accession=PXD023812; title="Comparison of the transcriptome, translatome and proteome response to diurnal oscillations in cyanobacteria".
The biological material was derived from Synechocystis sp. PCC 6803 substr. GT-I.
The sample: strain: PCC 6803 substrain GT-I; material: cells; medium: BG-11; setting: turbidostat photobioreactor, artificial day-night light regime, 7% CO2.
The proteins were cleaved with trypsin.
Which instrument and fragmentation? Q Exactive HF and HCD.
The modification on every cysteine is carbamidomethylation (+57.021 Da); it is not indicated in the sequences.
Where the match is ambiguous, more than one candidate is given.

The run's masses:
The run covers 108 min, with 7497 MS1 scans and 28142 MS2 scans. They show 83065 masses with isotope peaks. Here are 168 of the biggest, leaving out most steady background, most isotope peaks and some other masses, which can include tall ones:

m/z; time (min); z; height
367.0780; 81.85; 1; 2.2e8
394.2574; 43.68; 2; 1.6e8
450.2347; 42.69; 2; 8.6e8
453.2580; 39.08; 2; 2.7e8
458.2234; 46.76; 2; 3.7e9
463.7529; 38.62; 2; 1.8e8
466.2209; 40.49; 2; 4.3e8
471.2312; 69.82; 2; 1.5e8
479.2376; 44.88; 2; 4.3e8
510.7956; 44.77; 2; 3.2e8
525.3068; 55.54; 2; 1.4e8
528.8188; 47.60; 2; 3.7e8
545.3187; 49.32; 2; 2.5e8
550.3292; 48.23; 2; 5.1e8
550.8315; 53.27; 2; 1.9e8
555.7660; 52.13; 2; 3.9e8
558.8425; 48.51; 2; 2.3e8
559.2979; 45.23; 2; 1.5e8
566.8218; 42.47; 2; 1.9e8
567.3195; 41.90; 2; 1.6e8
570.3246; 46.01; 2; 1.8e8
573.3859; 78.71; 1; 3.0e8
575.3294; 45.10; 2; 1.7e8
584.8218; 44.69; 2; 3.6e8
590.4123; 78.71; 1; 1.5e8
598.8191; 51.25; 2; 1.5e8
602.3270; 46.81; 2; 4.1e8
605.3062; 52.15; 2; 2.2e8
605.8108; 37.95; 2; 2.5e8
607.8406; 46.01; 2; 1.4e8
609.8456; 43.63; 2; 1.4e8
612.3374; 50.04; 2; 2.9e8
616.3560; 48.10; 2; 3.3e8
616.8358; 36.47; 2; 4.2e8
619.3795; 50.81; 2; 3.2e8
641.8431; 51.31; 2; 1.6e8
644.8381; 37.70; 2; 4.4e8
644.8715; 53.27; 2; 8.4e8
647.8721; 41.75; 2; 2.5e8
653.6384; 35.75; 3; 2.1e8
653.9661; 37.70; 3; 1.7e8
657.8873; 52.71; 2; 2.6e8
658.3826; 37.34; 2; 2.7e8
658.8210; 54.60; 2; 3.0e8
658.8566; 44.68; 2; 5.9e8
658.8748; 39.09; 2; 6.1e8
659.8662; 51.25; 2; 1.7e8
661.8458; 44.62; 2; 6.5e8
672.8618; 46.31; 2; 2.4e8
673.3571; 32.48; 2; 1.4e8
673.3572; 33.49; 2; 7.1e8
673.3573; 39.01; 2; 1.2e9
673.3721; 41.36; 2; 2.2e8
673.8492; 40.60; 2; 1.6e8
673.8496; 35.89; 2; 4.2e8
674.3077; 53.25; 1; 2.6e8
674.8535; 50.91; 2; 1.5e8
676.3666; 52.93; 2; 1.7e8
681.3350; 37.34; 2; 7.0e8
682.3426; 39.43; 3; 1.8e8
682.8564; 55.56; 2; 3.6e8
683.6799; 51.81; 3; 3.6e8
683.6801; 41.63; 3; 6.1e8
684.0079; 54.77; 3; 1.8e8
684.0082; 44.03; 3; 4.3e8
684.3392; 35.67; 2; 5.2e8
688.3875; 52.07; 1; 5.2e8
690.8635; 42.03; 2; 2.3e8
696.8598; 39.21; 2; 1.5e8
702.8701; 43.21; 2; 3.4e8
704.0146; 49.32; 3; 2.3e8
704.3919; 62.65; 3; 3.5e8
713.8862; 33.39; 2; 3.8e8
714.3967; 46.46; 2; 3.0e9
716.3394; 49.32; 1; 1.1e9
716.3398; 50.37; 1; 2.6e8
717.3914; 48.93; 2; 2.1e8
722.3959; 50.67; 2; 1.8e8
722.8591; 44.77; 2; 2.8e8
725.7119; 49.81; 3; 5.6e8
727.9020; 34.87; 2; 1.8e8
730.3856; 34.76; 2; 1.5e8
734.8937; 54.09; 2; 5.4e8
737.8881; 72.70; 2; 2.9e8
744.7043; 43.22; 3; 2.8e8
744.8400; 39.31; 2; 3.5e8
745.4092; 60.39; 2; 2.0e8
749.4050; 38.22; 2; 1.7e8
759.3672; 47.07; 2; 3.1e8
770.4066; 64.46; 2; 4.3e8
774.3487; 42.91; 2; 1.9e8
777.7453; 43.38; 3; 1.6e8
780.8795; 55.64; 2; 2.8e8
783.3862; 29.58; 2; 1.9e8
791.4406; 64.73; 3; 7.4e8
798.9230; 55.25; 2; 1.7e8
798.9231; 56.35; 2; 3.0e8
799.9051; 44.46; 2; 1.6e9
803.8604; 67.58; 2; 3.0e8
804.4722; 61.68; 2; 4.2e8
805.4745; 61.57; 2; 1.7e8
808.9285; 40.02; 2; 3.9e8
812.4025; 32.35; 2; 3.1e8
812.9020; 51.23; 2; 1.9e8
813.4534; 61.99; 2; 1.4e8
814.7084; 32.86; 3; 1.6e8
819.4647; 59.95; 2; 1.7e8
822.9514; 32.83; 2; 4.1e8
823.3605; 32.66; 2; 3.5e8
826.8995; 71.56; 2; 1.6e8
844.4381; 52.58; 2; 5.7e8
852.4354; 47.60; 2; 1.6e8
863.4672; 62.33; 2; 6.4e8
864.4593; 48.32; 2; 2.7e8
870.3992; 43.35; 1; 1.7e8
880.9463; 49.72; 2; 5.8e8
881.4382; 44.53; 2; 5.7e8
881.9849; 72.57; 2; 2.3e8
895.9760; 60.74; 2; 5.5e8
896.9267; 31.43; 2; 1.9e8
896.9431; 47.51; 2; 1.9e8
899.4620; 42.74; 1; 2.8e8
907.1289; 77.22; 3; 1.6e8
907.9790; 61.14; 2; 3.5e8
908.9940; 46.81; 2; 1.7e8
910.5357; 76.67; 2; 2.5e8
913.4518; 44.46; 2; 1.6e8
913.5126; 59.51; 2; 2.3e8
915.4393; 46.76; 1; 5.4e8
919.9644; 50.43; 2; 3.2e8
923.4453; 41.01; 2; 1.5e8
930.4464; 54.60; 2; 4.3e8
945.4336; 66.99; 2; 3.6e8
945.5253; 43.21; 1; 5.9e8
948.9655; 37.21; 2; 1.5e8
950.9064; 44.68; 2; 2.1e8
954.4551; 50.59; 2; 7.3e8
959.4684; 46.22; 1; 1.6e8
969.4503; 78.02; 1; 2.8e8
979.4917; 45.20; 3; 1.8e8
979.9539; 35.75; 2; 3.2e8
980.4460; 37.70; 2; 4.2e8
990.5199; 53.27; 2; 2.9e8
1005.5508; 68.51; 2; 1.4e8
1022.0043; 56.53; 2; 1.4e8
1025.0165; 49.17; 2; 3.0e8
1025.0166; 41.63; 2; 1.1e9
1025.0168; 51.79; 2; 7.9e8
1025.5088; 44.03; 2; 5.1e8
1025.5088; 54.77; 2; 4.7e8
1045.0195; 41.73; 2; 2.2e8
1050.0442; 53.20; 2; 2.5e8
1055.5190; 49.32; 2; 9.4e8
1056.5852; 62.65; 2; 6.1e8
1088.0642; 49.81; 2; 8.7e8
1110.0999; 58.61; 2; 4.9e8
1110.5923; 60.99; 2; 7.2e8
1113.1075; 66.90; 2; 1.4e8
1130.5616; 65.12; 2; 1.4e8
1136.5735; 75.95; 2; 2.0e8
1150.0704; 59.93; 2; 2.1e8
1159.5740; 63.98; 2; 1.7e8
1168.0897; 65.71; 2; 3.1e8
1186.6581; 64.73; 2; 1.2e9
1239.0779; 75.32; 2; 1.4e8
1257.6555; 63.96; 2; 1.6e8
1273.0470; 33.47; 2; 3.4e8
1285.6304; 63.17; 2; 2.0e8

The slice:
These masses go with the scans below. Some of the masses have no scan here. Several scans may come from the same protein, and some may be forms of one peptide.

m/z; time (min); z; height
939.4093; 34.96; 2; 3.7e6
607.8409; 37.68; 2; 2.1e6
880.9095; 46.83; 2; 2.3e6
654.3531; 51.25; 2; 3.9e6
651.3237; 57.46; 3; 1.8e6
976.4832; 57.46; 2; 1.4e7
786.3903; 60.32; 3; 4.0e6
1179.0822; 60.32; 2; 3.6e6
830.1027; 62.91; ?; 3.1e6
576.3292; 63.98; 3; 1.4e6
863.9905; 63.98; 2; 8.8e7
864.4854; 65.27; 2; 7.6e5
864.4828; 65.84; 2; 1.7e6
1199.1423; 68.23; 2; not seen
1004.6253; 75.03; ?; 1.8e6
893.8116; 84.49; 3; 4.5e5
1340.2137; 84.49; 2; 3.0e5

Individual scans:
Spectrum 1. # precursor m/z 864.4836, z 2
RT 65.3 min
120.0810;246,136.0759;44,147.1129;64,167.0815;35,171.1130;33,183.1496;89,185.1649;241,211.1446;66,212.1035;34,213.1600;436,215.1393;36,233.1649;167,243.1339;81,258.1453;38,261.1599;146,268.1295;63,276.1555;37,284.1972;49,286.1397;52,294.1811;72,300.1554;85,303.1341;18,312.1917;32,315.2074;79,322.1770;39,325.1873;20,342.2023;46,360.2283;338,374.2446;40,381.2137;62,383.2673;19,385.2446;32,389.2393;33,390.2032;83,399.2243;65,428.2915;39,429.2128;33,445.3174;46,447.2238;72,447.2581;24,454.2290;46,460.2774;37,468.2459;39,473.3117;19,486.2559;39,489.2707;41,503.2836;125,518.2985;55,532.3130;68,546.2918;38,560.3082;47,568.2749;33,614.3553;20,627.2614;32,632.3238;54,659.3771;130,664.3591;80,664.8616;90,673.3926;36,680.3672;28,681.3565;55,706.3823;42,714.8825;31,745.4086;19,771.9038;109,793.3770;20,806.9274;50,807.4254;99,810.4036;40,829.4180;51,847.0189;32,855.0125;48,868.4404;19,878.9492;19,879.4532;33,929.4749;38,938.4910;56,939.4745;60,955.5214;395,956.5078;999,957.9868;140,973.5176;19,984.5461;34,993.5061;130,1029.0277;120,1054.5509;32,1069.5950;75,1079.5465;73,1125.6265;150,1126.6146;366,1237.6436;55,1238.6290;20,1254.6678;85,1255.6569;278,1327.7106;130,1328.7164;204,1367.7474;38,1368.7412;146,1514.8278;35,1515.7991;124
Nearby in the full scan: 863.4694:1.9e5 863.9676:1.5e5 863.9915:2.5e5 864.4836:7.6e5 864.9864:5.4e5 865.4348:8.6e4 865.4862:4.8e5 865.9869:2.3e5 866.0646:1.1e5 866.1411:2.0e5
Matched peaks: 147.1129 y1 +K | 276.1555 y2 +E | 389.2393 y3 +L | 503.2836 y4 +N | 632.3238 y5 +Q[+0.9840] | 745.4086 y6 +L | 956.5078 y8 +PN | 1069.5950 y9 +L | 1126.6146 y10 +G | 1255.6569 y11 +E | 1368.7412 y12 +L | 1515.7991 y13 +F | 213.1600 b2 +VL | 360.2283 b3 +F | 473.3117 b4 +L | 659.3771 b6 +EG | 258.1453 y2-H2O | 486.2559 y4-NH3 | 938.4910 y8-H2O | 939.4745 y8-NH3 | 1237.6436 y11-H2O | 1238.6290 y11-NH3 | 185.1649 a2 | 445.3174 a4 | 171.1130 GL internal | 183.1496 LP-CO internal | 211.1446 LP internal | 212.1035 PN internal | 215.1393 LE-CO internal | 233.1649 LF-CO internal | 243.1339 LE internal | 261.1599 LF internal | 300.1554 LEG internal | 325.1873 LPN internal | 374.2446 LFL internal | 390.2032 FLE internal | 447.2238 FLEG internal | 454.2290 PNLQ[+0.9840] internal | 568.2749 PNLQ[+0.9840]N internal | 681.3565 PNLQ[+0.9840]NL internal | 120.0810 immonium F
Leading candidate: VLFLEGLPNLQ[+0.9840]NLEK [95%]
Protein: Bacterioferritin BfrB (bfrB, P73287)

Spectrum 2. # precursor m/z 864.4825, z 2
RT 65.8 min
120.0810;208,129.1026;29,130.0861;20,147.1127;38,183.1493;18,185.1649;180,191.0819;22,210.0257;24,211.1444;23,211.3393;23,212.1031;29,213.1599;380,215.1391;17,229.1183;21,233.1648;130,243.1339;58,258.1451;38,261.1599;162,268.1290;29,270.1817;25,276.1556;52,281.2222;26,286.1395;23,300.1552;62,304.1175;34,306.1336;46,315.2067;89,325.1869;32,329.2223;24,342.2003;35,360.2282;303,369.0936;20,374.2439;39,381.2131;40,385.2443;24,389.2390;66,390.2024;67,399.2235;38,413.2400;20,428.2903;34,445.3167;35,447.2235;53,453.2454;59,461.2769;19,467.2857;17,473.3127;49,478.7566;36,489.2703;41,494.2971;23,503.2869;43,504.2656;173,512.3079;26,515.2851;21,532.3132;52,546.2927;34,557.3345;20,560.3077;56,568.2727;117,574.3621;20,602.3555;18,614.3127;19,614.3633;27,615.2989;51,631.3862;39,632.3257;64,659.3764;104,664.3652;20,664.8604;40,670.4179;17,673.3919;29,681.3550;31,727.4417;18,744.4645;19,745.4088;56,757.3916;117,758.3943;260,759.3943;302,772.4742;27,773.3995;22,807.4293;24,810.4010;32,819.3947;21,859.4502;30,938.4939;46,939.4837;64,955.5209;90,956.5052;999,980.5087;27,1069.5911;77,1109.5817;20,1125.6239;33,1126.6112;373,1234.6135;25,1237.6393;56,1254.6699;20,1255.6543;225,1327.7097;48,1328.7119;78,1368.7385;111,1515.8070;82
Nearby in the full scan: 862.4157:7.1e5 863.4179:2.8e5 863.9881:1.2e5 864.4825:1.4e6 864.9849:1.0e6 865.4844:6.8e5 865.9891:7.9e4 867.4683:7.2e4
The same precursor as scan 1. A modification may sit on another residue here, which would move the fragments between the two sites. Shared peaks include that scan's y5, y6, y8, y9, y10, y11, y12 and y13.
Matched peaks: 147.1127 y1 +K | 276.1556 y2 +E | 389.2390 y3 +L | 504.2656 y4 +N[+0.9840] | 632.3257 y5 +Q | 745.4088 y6 +L | 859.4502 y7 +N | 956.5052 y8 +P | 478.7566 y8^2 | 1069.5911 y9 +L | 1126.6112 y10 +G | 1255.6543 y11 +E | 1368.7385 y12 +L | 1515.8070 y13 +F | 213.1599 b2 +VL | 360.2282 b3 +F | 473.3127 b4 +L | 602.3555 b5 +E | 659.3764 b6 +G | 129.1026 y1-H2O | 130.0861 y1-NH3 | 258.1451 y2-H2O | 614.3127 y5-H2O | 615.2989 y5-NH3 | 938.4939 y8-H2O | 939.4837 y8-NH3 | 1109.5817 y10-NH3 | 1237.6393 y11-H2O | 185.1649 a2 | 445.3167 a4 | 574.3621 a5 | 631.3862 a6 | 183.1493 LP-CO internal | 211.1444 LP internal | 212.1031 PN internal | 215.1391 LE-CO internal | 229.1183 N[+0.9840]L internal | 233.1648 LF-CO internal | 243.1339 LE internal | 261.1599 LF internal | 300.1552 LEG internal | 325.1869 LPN internal | 374.2439 LFL internal | 390.2024 FLE internal | 413.2400 LEGL internal | 447.2235 FLEG internal | 453.2454 PNLQ internal | 503.2869 LFLE internal | 568.2727 PNLQN[+0.9840] internal | 681.3550 PNLQN[+0.9840]L internal | 120.0810 immonium F
Leading candidate: VLFLEGLPNLQN[+0.9840]LEK [95%]
Protein: Bacterioferritin BfrB (bfrB, P73287)

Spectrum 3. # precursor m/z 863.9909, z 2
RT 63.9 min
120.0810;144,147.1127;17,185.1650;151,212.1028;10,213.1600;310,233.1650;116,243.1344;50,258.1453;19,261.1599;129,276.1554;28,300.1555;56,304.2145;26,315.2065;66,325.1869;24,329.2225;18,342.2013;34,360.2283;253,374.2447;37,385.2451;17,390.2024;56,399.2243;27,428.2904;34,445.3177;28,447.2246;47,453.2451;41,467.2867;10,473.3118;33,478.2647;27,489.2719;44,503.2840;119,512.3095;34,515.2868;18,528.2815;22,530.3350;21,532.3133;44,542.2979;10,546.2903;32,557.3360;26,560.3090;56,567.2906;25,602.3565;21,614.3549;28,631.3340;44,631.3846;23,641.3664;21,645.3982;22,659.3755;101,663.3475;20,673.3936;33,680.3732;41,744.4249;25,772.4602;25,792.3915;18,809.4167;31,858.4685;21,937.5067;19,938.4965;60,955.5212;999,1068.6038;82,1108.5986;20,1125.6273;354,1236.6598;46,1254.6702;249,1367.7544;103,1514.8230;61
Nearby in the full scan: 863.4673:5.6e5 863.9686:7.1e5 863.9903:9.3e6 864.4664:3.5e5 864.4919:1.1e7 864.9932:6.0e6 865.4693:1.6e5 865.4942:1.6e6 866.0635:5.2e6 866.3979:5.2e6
Relative to scan 2, this peptide measures about 0.98 Da lighter. Shared peaks include that scan's b2, b3, b4, b5, b6, y1 and y2. Moved by the same mass, divided by the ion's charge: scan 2's y4 to 503.2840, y6 to 744.4249, y7 to 858.4685, y8 to 955.5212, y8^2 to 478.2647.
Matched peaks: 147.1127 y1 +K | 276.1554 y2 +E | 503.2840 y4 +NL | 744.4249 y6 +LQ | 858.4685 y7 +N | 955.5212 y8 +P | 478.2647 y8^2 | 1068.6038 y9 +L | 1125.6273 y10 +G | 1254.6702 y11 +E | 1367.7544 y12 +L | 1514.8230 y13 +F | 213.1600 b2 +VL | 360.2283 b3 +F | 473.3118 b4 +L | 602.3565 b5 +E | 659.3755 b6 +G | 772.4602 b7 +L | 258.1453 y2-H2O | 937.5067 y8-H2O | 938.4965 y8-NH3 | 1108.5986 y10-NH3 | 1236.6598 y11-H2O | 641.3664 b6-H2O | 185.1650 a2 | 445.3177 a4 | 631.3846 a6 | 212.1028 PN internal | 233.1650 LF-CO internal | 243.1344 LE internal | 261.1599 LF internal | 300.1555 LEG internal | 325.1869 LPN internal | 374.2447 LFL internal | 390.2024 FLE internal | 447.2246 FLEG internal | 453.2451 PNLQ internal | 567.2906 PNLQN internal | 680.3732 PNLQNL internal | 120.0810 immonium F
Leading candidate: VLFLEGLPNLQNLEK [99%]
Protein: Bacterioferritin BfrB (bfrB, P73287)

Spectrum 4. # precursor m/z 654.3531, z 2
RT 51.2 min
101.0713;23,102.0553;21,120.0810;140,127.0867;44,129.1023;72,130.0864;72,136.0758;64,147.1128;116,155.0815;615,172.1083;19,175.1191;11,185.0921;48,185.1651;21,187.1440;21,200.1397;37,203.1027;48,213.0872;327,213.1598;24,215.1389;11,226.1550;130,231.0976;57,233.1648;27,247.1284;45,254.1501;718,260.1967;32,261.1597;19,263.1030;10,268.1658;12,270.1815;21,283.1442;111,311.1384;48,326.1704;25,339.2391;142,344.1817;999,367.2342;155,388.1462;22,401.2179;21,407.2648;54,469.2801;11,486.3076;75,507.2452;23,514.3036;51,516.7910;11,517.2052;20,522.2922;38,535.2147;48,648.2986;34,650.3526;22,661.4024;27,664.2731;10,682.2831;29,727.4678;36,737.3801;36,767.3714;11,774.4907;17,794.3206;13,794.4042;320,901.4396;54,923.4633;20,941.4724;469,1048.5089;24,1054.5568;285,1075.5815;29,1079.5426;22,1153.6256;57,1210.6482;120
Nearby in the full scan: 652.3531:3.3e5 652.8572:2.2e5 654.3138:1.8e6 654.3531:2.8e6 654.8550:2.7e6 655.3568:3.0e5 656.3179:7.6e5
Matched peaks: 147.1128 y1 +K | 260.1967 y2 +I | 407.2648 y3 +F | 522.2922 y4 +D | 650.3526 y5 +Q | 737.3801 y6 +S | 794.4042 y7 +G | 941.4724 y8 +F | 1054.5568 y9 +L | 1153.6256 y10 +V | 1210.6482 y11 +G | 155.0815 b2 +PG | 254.1501 b3 +V | 367.2342 b4 +L | 514.3036 b5 +F | 901.4396 b9 | 1048.5089 b10 +F | 129.1023 y1-H2O | 130.0864 y1-NH3 | 923.4633 y8-H2O | 127.0867 a2 | 226.1550 a3 | 339.2391 a4 | 486.3076 a5 | 185.1651 VL-CO internal | 213.1598 VL internal | 233.1648 LF-CO internal | 261.1597 LF internal | 263.1030 DF internal | 270.1815 GVL internal | 388.1462 GSQD internal | 101.0713 immonium Q | 120.0810 immonium F
Leading candidate: PGVLFGSQDFIK [99%]
Protein: Uroporphyrinogen decarboxylase (hemE, P54224)

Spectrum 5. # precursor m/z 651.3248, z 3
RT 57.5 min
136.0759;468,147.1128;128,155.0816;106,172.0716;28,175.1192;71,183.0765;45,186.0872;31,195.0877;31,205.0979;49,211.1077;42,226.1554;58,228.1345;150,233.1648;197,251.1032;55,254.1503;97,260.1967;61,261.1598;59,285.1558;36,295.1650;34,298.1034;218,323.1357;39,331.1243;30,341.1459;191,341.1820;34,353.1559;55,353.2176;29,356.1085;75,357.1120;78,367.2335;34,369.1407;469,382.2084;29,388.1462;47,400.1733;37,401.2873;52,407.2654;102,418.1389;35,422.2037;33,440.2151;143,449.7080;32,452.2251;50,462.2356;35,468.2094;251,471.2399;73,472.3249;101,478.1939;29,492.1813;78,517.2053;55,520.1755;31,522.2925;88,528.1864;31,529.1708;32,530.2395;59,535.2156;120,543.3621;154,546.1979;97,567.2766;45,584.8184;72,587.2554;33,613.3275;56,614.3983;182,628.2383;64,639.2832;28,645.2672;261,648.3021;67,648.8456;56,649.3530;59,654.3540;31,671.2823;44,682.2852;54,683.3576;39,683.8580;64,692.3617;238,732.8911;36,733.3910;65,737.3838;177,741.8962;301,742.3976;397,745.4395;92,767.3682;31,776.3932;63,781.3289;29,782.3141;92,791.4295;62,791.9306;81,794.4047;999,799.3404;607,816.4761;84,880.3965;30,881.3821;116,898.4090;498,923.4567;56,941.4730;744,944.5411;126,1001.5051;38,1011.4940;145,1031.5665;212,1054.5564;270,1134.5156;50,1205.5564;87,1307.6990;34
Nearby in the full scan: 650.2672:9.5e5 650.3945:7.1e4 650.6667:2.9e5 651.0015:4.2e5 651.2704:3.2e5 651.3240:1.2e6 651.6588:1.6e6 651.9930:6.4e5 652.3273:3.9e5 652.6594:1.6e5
Compared with scan 4, this peptide measures about 644.26 Da heavier. Shared peaks include scan 4's y1, y2, y3, y4, y6, y7, y8 and y9. Shifted by that mass: scan 4's b2 to 799.3404 (b8 here), b3 to 898.4090 (b9 here), b4 to 1011.4940 (b10 here).
Matched peaks: 147.1128 y1 +K | 260.1967 y2 +I | 407.2654 y3 +F | 522.2925 y4 +D | 737.3838 y6 +SQ | 794.4047 y7 +G | 941.4730 y8 +F | 471.2399 y8^2 | 1054.5564 y9 +L | 1307.6990 y12 +PGV | 654.3540 y12^2 | 228.1345 b2 +VQ | 285.1558 b3 +G | 530.2395 b5 +NM | 645.2672 b6 +D | 799.3404 b8 +PG | 898.4090 b9 +V | 1011.4940 b10 +L | 776.3932 y7-H2O | 923.4567 y8-H2O | 462.2356 y8-H2O^2 | 211.1077 b2-NH3 | 628.2383 b6-NH3 | 781.3289 b8-H2O | 782.3141 b8-NH3 | 880.3965 b9-H2O | 881.3821 b9-NH3 | 155.0816 PG internal | 172.0716 GN internal | 186.0872 QG internal | 205.0979 FG internal | 233.1648 LF-CO internal | 254.1503 PGV internal | 261.1598 LF internal | 331.1243 SQD internal | 367.2335 PGVL internal | 388.1462 GSQD internal | 418.1389 GNMD internal | 478.1939 SQDF internal
Leading candidate: VQGNMDPGVLFGSQDFIK [99%]
Protein: Uroporphyrinogen decarboxylase (hemE, P54224)

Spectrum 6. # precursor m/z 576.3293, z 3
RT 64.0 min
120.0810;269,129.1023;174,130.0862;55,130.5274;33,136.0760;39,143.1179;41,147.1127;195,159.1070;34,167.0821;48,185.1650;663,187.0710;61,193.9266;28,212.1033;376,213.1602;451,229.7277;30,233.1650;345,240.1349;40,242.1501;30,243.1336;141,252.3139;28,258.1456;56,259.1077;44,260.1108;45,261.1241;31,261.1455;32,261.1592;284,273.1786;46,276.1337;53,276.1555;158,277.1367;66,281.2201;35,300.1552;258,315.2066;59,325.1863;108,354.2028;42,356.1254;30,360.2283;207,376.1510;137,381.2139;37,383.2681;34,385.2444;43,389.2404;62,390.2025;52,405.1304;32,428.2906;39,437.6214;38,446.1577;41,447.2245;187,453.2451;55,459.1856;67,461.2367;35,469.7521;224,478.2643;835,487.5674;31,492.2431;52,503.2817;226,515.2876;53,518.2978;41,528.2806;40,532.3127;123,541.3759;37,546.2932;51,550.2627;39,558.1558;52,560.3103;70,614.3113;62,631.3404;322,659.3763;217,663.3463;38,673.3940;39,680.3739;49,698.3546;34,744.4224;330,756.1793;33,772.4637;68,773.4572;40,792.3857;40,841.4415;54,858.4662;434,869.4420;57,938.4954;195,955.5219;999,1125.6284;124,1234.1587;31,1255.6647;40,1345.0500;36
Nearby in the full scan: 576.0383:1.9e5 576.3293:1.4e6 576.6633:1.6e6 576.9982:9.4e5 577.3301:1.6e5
The same neutral mass as scan 3, at another charge and at about the same time. Shared peaks include scan 3's y1, y2, y4, y6, y7, y8, y8^2 and y10.
Matched peaks: 147.1127 y1 +K | 276.1555 y2 +E | 389.2404 y3 +L | 503.2817 y4 +N | 631.3404 y5 +Q | 744.4224 y6 +L | 858.4662 y7 +N | 955.5219 y8 +P | 478.2643 y8^2 | 1125.6284 y10 +GL | 213.1602 b2 +VL | 360.2283 b3 +F | 659.3763 b6 +LEG | 772.4637 b7 +L | 129.1023 y1-H2O | 130.0862 y1-NH3 | 258.1456 y2-H2O | 614.3113 y5-NH3 | 841.4415 y7-NH3 | 938.4954 y8-NH3 | 469.7521 y8-NH3^2 | 185.1650 a2 | 187.0710 EG internal | 212.1033 PN internal | 233.1650 LF-CO internal | 242.1501 LQ internal | 243.1336 LE internal | 261.1592 LF internal | 300.1552 LEG internal | 325.1863 LPN internal | 390.2025 FLE internal | 447.2245 FLEG internal | 453.2451 PNLQ internal | 680.3739 PNLQNL internal | 120.0810 immonium F
Leading candidate: VLFLEGLPNLQNLEK [99%]
Protein: Bacterioferritin BfrB (bfrB, P73287)

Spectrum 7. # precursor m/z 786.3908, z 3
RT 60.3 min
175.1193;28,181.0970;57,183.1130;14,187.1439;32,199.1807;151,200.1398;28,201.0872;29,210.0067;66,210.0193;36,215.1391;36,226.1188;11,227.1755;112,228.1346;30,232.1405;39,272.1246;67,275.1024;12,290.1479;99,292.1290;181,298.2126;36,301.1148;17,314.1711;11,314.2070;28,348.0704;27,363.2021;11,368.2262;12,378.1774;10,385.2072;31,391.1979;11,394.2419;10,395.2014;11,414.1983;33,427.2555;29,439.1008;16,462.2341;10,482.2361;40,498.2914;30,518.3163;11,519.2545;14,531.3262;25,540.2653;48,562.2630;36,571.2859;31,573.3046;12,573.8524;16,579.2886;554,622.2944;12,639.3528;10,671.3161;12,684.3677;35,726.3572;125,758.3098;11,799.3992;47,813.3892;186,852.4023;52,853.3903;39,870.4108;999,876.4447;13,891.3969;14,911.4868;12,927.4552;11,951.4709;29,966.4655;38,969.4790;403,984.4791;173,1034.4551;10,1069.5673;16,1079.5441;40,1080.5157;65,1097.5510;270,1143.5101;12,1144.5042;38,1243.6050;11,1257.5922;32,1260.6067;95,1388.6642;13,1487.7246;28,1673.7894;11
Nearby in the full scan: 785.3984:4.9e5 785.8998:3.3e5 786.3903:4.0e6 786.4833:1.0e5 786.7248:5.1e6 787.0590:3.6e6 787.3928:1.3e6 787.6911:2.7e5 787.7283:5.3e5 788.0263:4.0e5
Matched peaks: 175.1193 y1 +R | 232.1405 y2 +G | 395.2014 y3 +Y | 482.2361 y4 +S | 579.2886 y5 +P | 290.1479 y5^2 | 726.3572 y6 +F | 813.3892 y7 +S | 870.4108 y8 +G | 969.4790 y9 +V | 1673.7894 y16 | 227.1755 b2 +LI | 298.2126 b3 +A | 427.2555 b4 +E | 498.2914 b5 +A | 684.3677 b6 +W | 799.3992 b7 +D | 927.4552 b9 +AG | 984.4791 b10 +G | 378.1774 y3-NH3 | 562.2630 y5-NH3 | 852.4023 y8-H2O | 853.3903 y8-NH3 | 951.4709 y9-H2O | 1080.5157 y10-NH3 | 540.2653 y10-H2O^2 | 622.2944 y11-NH3^2 | 966.4655 b10-H2O | 1079.5441 b11-H2O | 199.1807 a2 | 200.1398 QV-CO internal | 201.0872 AE internal | 228.1346 QV internal | 272.1246 AEA internal | 292.1290 YQ internal | 301.1148 DAGG internal | 314.1711 IAE internal | 385.2072 IAEA internal | 391.1979 YQV internal | 462.2341 GLYQ internal
Leading candidate: LIAEAWDAGGLYQVGSFPSYGR [99%]
Protein: Glycogen operon protein GlgX (glgX, P73608)

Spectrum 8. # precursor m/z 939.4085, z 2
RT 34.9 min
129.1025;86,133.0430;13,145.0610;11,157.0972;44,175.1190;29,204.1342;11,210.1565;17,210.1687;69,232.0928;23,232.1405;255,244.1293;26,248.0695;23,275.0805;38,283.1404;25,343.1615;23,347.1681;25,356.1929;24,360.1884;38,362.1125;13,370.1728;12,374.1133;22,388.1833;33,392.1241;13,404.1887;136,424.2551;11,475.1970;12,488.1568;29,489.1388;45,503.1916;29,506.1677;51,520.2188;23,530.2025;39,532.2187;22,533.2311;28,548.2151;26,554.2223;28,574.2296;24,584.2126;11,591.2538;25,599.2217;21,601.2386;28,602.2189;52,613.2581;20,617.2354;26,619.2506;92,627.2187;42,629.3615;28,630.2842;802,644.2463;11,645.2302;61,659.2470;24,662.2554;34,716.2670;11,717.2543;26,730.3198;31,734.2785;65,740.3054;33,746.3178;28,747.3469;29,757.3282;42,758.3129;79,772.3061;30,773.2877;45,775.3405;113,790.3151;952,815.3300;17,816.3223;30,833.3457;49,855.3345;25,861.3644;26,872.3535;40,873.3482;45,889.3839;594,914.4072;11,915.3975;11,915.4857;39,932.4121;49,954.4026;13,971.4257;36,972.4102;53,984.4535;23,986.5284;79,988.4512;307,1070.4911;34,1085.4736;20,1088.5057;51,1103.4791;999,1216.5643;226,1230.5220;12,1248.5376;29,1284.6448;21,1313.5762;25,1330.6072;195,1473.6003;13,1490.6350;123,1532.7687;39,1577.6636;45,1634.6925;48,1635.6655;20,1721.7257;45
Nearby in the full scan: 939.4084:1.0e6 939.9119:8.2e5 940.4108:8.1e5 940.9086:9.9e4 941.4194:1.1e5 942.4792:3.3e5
Matched peaks: 175.1190 y1 +R | 232.1405 y2 +G | 347.1681 y3 +D | 404.1887 y4 +G | 533.2311 y5 +E | 630.2842 y6 +P | 790.3151 y7 +C | 889.3839 y8 +V | 988.4512 y9 +V | 1103.4791 y10 +D | 1216.5643 y11 +I | 1330.6072 y12 +N | 1490.6350 y13 +C | 1577.6636 y14 +S | 1634.6925 y15 +G | 1721.7257 y16 +S | 861.3644 y16^2 | 157.0972 b2 +GV | 244.1293 b3 +S | 388.1833 b5 +GS | 548.2151 b6 +C | 662.2554 b7 +N | 775.3405 b8 +I | 1088.5057 b11 +DVV | 1248.5376 b12 +C | 613.2581 y6-NH3 | 772.3061 y7-H2O | 773.2877 y7-NH3 | 1085.4736 y10-H2O | 1313.5762 y12-NH3 | 1473.6003 y13-NH3 | 283.1404 b4-H2O | 370.1728 b5-H2O | 530.2025 b6-H2O | 644.2463 b7-H2O | 645.2302 b7-NH3 | 757.3282 b8-H2O | 758.3129 b8-NH3 | 872.3535 b9-H2O | 873.3482 b9-NH3 | 971.4257 b10-H2O | 972.4102 b10-NH3 | 1070.4911 b11-H2O | 1230.5220 b12-H2O | 129.1025 a2 | 360.1884 a5 | 520.2188 a6 | 747.3469 a8 | 145.0610 SG internal | 232.0928 SGS internal | 248.0695 SC internal | 275.0805 CN internal | 343.1615 NID internal | 362.1125 SCN internal | 392.1241 SGSC internal | 475.1970 SCNI internal | 503.1916 CNID internal | 133.0430 immonium C(cam)
Leading candidate: GVSGSCNIDVVCPEGDGR [99%]
Protein: Protease 1 (P15636, Achromobacter lyticus), a common contaminant

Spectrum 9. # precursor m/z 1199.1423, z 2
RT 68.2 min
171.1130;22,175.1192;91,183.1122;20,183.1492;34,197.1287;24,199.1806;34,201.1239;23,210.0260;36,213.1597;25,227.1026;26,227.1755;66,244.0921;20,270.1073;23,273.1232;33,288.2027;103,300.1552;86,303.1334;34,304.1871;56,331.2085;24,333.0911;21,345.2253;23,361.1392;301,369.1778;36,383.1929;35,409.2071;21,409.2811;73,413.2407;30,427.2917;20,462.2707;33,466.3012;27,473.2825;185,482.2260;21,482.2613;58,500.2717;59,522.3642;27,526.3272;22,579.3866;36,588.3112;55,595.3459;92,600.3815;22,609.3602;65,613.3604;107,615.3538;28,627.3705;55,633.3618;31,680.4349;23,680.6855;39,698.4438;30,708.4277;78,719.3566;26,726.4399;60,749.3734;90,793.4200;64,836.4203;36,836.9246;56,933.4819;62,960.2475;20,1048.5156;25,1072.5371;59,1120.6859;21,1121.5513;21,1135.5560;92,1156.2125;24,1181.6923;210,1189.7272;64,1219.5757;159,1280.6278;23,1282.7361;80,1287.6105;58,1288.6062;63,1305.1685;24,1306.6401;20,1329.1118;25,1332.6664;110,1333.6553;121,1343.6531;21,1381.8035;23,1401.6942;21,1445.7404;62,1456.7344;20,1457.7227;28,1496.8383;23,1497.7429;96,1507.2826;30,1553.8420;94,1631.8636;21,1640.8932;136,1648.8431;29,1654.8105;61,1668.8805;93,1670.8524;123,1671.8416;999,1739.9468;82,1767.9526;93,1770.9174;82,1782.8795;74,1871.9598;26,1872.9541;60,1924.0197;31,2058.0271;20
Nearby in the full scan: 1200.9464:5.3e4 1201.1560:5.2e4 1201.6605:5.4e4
Matched peaks: 175.1192 y1 +R | 288.2027 y2 +I | 345.2253 y3 +G | 473.2825 y4 +Q | 588.3112 y5 +N[+0.9840] | 719.3566 y6 +M | 933.4819 y8 +LT | 1048.5156 y9 +D | 1219.5757 y11 +GN | 1332.6664 y12 +L | 1445.7404 y13 +I | 1671.8416 y15 +PE | 836.4203 y15^2 | 1770.9174 y16 +V | 1871.9598 y17 +T | 2058.0271 y19 +GE | 227.1755 b2 +LL | 526.3272 b5 +IGE | 627.3705 b6 +T | 726.4399 b7 +V | 1654.8105 y15-NH3 | 609.3602 b6-H2O | 708.4277 b7-H2O | 199.1806 a2 | 698.4438 a7 | 300.1552 IGE internal | 413.2407 LIGE internal | 836.9246 y15^2+i
Leading candidate: LLIGETVPEILGNDLTMN[+0.9840]QGIR [98%]
Protein: Bacterioferritin BfrB (bfrB, P73287)

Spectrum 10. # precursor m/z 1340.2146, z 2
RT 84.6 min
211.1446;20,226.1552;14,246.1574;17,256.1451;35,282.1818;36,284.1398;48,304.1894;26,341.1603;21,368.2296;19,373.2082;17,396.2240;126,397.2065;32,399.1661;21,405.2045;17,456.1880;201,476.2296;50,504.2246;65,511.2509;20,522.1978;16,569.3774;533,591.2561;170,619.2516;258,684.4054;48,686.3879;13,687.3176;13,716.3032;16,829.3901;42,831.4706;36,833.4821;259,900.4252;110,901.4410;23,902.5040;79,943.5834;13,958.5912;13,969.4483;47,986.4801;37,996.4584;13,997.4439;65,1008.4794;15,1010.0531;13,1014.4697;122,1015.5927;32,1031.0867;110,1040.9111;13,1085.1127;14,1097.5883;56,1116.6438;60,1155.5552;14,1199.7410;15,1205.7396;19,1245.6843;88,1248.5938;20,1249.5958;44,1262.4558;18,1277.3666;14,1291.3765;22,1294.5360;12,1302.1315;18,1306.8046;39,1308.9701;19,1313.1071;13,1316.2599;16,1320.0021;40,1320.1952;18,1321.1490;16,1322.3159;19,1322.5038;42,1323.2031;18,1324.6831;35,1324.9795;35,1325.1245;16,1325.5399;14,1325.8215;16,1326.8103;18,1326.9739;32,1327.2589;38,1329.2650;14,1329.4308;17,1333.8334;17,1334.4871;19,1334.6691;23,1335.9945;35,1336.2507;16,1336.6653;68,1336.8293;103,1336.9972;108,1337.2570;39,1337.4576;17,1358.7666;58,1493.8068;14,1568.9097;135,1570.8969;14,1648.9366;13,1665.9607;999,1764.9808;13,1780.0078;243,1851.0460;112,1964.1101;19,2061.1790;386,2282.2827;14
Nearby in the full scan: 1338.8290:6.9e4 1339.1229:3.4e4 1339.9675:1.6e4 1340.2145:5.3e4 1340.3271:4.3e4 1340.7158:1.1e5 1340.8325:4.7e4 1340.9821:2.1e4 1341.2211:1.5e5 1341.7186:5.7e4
Matched peaks: 246.1574 y2 +AR | 569.3774 y5 +PIL | 684.4054 y6 +D | 831.4706 y7 +F | 902.5040 y8 +A | 1015.5927 y9 +L | 1116.6438 y10 +T | 1245.6843 y11 +E | 1358.7666 y12 +L | 1568.9097 y14 +PL | 1665.9607 y15 +P | 833.4821 y15^2 | 1780.0078 y16 +N | 1851.0460 y17 +A | 1964.1101 y18 +L | 2061.1790 y19 +P | 1031.0867 y19^2 | 399.1661 b3 +DPW | 456.1880 b4 +G | 619.2516 b5 +Y | 716.3032 b6 +P | 829.3901 b7 +L | 900.4252 b8 +A | 1014.4697 b9 +N | 1648.9366 y15-NH3 | 996.4584 b9-H2O | 997.4439 b9-NH3 | 591.2561 a5 | 986.4801 a9 | 211.1446 PL internal | 256.1451 PW-CO internal | 282.1818 PLA internal | 284.1398 PW internal | 341.1603 PWG internal | 396.2240 PLAN internal | 504.2246 PWGY internal
Leading candidate: DPWGYPLANPPLLETLAFDPILAR [99%]
Protein: Glycogen operon protein GlgX (glgX, P73608)

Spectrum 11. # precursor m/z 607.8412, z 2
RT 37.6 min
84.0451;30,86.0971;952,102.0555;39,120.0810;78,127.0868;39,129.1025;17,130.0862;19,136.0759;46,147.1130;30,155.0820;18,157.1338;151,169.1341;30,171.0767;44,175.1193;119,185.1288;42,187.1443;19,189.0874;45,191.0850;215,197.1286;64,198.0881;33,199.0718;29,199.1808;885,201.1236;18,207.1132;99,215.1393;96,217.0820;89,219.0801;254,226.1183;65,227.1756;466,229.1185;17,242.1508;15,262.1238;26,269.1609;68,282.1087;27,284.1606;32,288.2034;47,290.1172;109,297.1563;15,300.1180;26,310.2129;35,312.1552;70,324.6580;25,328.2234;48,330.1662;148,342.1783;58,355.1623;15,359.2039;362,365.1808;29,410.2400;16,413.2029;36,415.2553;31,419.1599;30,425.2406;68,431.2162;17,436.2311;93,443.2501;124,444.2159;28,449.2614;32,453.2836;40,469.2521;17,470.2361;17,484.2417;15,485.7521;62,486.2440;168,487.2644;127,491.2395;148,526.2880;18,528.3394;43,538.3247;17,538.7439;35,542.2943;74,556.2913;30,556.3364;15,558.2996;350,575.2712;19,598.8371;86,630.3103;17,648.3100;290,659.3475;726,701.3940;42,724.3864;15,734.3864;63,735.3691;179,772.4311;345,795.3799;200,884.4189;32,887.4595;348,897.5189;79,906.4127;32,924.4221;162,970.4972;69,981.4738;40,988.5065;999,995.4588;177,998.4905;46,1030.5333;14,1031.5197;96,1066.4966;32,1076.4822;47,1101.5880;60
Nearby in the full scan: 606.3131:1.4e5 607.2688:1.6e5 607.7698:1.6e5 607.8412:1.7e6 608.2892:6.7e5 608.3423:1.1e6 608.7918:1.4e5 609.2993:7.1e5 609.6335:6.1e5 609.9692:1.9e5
Matched peaks: 175.1193 y1 +R | 359.2039 y3 +PS | 487.2644 y4 +Q | 558.2996 y5 +A | 659.3475 y6 +T | 772.4311 y7 +L | 887.4595 y8 +D | 988.5065 y9 +T | 1101.5880 y10 +L | 227.1756 b2 +LL | 328.2234 b3 +T | 443.2501 b4 +D | 556.3364 b5 +L | 342.1783 y3-NH3 | 469.2521 y4-H2O | 470.2361 y4-NH3 | 970.4972 y9-H2O | 485.7521 y9-H2O^2 | 486.2440 y9-NH3^2 | 542.2943 y10-H2O^2 | 310.2129 b3-H2O | 425.2406 b4-H2O | 538.3247 b5-H2O | 199.1808 a2 | 415.2553 a4 | 528.3394 a5 | 598.8371 precursor-H2O^2 | 187.1443 LT-CO internal | 189.0874 TD-CO internal | 197.1286 LT-H2O internal | 199.0718 TD-H2O internal | 201.1236 DL-CO internal | 215.1393 LT internal | 217.0820 TD internal | 226.1183 QP internal | 229.1185 DL internal | 297.1563 AQP internal | 312.1552 LTD-H2O internal | 330.1662 LTD internal | 431.2162 TDLT internal | 84.0451 immonium Q-NH3 | 86.0971 immonium L/I
Leading candidate: LLTDLTAQPSR [99%]
Protein: RuBisCO accumulation factor 1 (raf1, Q55875)
Likely also present: M[+15.9949]AAEFPDNFR [z=2] - 219.0801 b2 | 290.1172 b3 | 419.1599 b4 | 436.2311 y3 | 648.3100 y5 | 795.3799 y6 | 924.4221 y7 | 995.4588 y8 | 1066.4966 y9

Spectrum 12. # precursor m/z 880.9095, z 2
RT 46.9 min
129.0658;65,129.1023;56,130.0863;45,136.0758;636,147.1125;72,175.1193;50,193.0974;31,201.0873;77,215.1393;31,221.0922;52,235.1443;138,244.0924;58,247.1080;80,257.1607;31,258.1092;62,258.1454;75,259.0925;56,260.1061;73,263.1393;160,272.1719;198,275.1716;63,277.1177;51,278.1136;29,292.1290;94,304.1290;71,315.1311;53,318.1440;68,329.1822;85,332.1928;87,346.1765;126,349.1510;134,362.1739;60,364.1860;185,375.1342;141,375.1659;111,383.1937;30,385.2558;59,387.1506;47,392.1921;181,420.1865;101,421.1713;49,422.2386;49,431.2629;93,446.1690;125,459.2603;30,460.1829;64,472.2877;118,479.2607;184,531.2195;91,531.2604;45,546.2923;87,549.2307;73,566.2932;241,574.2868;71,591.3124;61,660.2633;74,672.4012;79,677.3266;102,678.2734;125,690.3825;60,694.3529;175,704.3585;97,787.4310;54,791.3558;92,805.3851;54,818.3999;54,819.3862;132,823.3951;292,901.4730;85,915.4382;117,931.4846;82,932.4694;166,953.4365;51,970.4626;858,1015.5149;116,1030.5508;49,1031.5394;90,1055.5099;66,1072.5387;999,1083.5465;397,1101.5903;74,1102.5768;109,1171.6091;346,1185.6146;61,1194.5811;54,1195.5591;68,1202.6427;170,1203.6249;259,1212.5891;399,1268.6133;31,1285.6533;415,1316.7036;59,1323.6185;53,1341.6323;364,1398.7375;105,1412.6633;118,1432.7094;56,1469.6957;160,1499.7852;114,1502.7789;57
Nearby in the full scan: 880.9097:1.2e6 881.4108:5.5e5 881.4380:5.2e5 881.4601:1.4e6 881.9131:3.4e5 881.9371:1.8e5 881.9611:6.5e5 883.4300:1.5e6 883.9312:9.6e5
Matched peaks: 147.1125 y1 +K | 275.1716 y2 +Q | 422.2386 y3 +F | 479.2607 y4 +G | 566.2932 y5 +S | 694.3529 y6 +Q | 823.3951 y7 +E | 970.4626 y8 +F | 1083.5465 y9 +I | 1212.5891 y10 +E | 1341.6323 y11 +E | 1412.6633 y12 +A | 1469.6957 y13 +G | 129.0658 b2 +AG | 292.1290 b3 +Y | 349.1510 b4 +G | 420.1865 b5 +A | 549.2307 b6 +E | 678.2734 b7 +E | 791.3558 b8 +I | 129.1023 y1-H2O | 130.0863 y1-NH3 | 257.1607 y2-H2O | 258.1454 y2-NH3 | 677.3266 y6-NH3 | 805.3851 y7-H2O | 953.4365 y8-NH3 | 1194.5811 y10-H2O | 1195.5591 y10-NH3 | 1323.6185 y11-H2O | 531.2195 b6-H2O | 660.2633 b7-H2O | 392.1921 a5 | 193.0974 GY-CO internal | 201.0873 AE internal | 221.0922 GY internal | 258.1092 EQ internal | 259.0925 EE internal | 277.1177 FE internal | 278.1136 GYG internal | 387.1506 GAEE internal | 421.1713 YGAE internal | 136.0758 immonium Y
Leading candidate: AGYGAEEIFEQSGFQK [99%]
Protein: RuBisCO accumulation factor 1 (raf1, Q55875)
Likely also present: MQDAITAVINSADVQGK [z=2] - 260.1061 b2 | 332.1928 y3 | 375.1342 b3 | 431.2629 y4 | 446.1690 b4 | 546.2923 y5 | 704.3585 y7 | 818.3999 y8 | 931.4846 y9 | 1030.5508 y10 | 1101.5903 y11 | 1202.6427 y12

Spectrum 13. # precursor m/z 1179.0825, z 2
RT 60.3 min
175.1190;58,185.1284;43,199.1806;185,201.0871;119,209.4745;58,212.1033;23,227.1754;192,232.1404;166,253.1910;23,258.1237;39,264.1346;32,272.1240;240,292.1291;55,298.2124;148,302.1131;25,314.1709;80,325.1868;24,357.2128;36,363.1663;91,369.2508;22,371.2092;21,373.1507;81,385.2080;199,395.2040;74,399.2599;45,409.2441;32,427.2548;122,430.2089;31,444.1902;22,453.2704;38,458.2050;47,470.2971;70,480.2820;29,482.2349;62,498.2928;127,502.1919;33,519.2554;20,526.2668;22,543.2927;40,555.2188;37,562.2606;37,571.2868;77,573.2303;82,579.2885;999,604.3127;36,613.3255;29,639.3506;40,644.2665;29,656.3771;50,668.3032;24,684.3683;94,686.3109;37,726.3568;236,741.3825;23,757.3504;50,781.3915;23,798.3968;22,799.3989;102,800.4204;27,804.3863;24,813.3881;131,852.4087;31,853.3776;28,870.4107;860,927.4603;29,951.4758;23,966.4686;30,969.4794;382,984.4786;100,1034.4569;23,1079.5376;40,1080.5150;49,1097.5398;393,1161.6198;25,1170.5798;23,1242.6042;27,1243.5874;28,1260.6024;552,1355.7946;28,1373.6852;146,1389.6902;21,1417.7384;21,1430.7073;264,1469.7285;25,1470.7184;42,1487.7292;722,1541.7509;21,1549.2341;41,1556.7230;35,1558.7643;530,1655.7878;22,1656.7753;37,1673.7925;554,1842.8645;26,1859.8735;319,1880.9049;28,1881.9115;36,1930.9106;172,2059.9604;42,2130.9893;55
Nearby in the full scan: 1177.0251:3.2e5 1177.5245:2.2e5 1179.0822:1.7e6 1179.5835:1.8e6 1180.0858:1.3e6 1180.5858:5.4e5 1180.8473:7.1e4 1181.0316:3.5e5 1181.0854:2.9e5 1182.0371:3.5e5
Same neutral mass as scan 7, in a different charge state and at about the same time. The peaks in common include that scan's y3, y4, y5, y6, y7, y8, y9 and y16.
Matched peaks: 175.1190 y1 +R | 232.1404 y2 +G | 395.2040 y3 +Y | 482.2349 y4 +S | 579.2885 y5 +P | 726.3568 y6 +F | 813.3881 y7 +S | 870.4107 y8 +G | 969.4794 y9 +V | 1097.5398 y10 +Q | 1373.6852 y12 +LY | 1430.7073 y13 +G | 1558.7643 y15 +AG | 1673.7925 y16 +D | 1859.8735 y17 +W | 1930.9106 y18 +A | 2059.9604 y19 +E | 2130.9893 y20 +A | 227.1754 b2 +LI | 298.2124 b3 +A | 427.2548 b4 +E | 498.2928 b5 +A | 684.3683 b6 +W | 799.3989 b7 +D | 927.4603 b9 +AG | 984.4786 b10 +G | 562.2606 y5-NH3 | 853.3776 y8-NH3 | 951.4758 y9-H2O | 1080.5150 y10-NH3 | 1541.7509 y15-NH3 | 1655.7878 y16-H2O | 1656.7753 y16-NH3 | 409.2441 b4-H2O | 480.2820 b5-H2O | 781.3915 b7-H2O | 966.4686 b10-H2O | 1470.7184 b14-NH3 | 199.1806 a2 | 399.2599 a4 | 470.2971 a5 | 656.3771 a6 | 185.1284 IA internal | 201.0871 AE internal | 258.1237 AW internal | 264.1346 YQ-CO internal | 272.1240 AEA internal | 292.1291 YQ internal | 302.1131 WD internal | 314.1709 IAE internal | 373.1507 AWD internal | 385.2080 IAEA internal | 444.1902 AWDA internal | 458.2050 AEAW internal | 502.1919 EAWD internal
Leading candidate: LIAEAWDAGGLYQVGSFPSYGR [99%]
Protein: Glycogen operon protein GlgX (glgX, P73608)

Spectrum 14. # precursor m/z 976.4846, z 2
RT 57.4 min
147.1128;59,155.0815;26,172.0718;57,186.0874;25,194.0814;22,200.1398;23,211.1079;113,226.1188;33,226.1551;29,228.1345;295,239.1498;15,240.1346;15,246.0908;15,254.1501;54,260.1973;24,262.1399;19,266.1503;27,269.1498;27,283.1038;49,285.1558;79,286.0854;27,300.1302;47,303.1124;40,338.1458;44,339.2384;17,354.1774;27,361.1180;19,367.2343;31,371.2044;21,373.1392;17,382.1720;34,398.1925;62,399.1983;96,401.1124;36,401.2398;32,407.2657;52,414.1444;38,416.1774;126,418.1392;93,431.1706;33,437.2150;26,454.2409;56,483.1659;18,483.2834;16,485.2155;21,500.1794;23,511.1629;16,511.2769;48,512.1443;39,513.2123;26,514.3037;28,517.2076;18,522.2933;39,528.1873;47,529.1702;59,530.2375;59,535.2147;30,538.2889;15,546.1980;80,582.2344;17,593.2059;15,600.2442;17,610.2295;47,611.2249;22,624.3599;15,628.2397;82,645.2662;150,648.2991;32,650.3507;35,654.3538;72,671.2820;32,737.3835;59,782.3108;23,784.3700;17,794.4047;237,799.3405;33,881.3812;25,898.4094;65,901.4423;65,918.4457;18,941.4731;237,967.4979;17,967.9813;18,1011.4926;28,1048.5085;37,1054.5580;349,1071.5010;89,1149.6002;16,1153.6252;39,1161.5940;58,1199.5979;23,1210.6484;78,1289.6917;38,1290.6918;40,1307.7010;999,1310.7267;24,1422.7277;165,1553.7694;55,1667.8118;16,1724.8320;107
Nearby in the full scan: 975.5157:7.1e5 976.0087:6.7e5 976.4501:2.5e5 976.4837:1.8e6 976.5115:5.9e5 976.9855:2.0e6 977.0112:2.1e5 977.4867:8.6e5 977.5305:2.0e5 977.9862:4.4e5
The same neutral mass as scan 5, at another charge and at about the same time. Shared peaks include that scan's y3, y4, y6, y7, y8, y9, y12 and y12^2.
Matched peaks: 147.1128 y1 +K | 260.1973 y2 +I | 407.2657 y3 +F | 522.2933 y4 +D | 650.3507 y5 +Q | 737.3835 y6 +S | 794.4047 y7 +G | 941.4731 y8 +F | 1054.5580 y9 +L | 1153.6252 y10 +V | 1210.6484 y11 +G | 1307.7010 y12 +P | 654.3538 y12^2 | 1422.7277 y13 +D | 1553.7694 y14 +M | 1667.8118 y15 +N | 1724.8320 y16 +G | 228.1345 b2 +VQ | 285.1558 b3 +G | 399.1983 b4 +N | 530.2375 b5 +M | 645.2662 b6 +D | 799.3405 b8 +PG | 898.4094 b9 +V | 1011.4926 b10 +L | 1289.6917 y12-H2O | 211.1079 b2-NH3 | 382.1720 b4-NH3 | 513.2123 b5-NH3 | 628.2397 b6-NH3 | 782.3108 b8-NH3 | 881.3812 b9-NH3 | 200.1398 a2 | 371.2044 a4 | 155.0815 PG internal | 172.0718 GN internal | 186.0874 QG internal | 246.0908 NM internal | 254.1501 PGV internal | 300.1302 QGN internal | 303.1124 GNM internal | 361.1180 NMD internal | 367.2343 PGVL internal | 418.1392 GNMD internal | 431.1706 QGNM internal | 514.3037 PGVLF internal | 1290.6918 y12-H2O+i
Leading candidate: VQGNMDPGVLFGSQDFIK [99%]
Protein: Uroporphyrinogen decarboxylase (hemE, P54224)

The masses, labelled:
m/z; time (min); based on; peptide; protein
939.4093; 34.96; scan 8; GVSGSCNIDVVCPEGDGR; Protease 1 (P15636) of Achromobacter lyticus, a contaminant
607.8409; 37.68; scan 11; LLTDLTAQPSR; raf1
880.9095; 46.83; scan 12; AGYGAEEIFEQSGFQK; raf1
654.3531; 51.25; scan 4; PGVLFGSQDFIK; hemE
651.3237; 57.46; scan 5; VQGNMDPGVLFGSQDFIK; hemE
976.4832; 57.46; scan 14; VQGNMDPGVLFGSQDFIK; hemE
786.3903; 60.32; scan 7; LIAEAWDAGGLYQVGSFPSYGR; glgX
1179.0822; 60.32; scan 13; LIAEAWDAGGLYQVGSFPSYGR; glgX
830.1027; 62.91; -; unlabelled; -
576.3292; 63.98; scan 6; VLFLEGLPNLQNLEK; bfrB
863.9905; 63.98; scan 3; VLFLEGLPNLQNLEK; bfrB
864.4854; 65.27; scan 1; VLFLEGLPNLQ[+0.9840]NLEK; bfrB
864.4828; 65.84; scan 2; VLFLEGLPNLQN[+0.9840]LEK; bfrB
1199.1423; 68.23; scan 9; LLIGETVPEILGNDLTMN[+0.9840]QGIR; bfrB
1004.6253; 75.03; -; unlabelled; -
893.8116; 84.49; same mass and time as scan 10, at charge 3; DPWGYPLANPPLLETLAFDPILAR; glgX
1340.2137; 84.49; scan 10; DPWGYPLANPPLLETLAFDPILAR; glgX

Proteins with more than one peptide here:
- Scans 1, 2, 3, 6 and 9: 2 peptides of Bacterioferritin BfrB (bfrB, P73287). These scans cover residues 62-98 of its 157 residues.
- Scans 4, 5 and 14: 2 peptides of Uroporphyrinogen decarboxylase (hemE, P54224). These scans cover residues 287-304 of its 350 residues.
- Scans 7, 10 and 13: 2 peptides of Glycogen operon protein GlgX (glgX, P73608). These scans cover residues 359-382 and 385-406 of its 707 residues.
- Scans 11 and 12: 2 peptides of RuBisCO accumulation factor 1 (raf1, Q55875). These scans cover residues 43-58 and 191-201 of its 358 residues.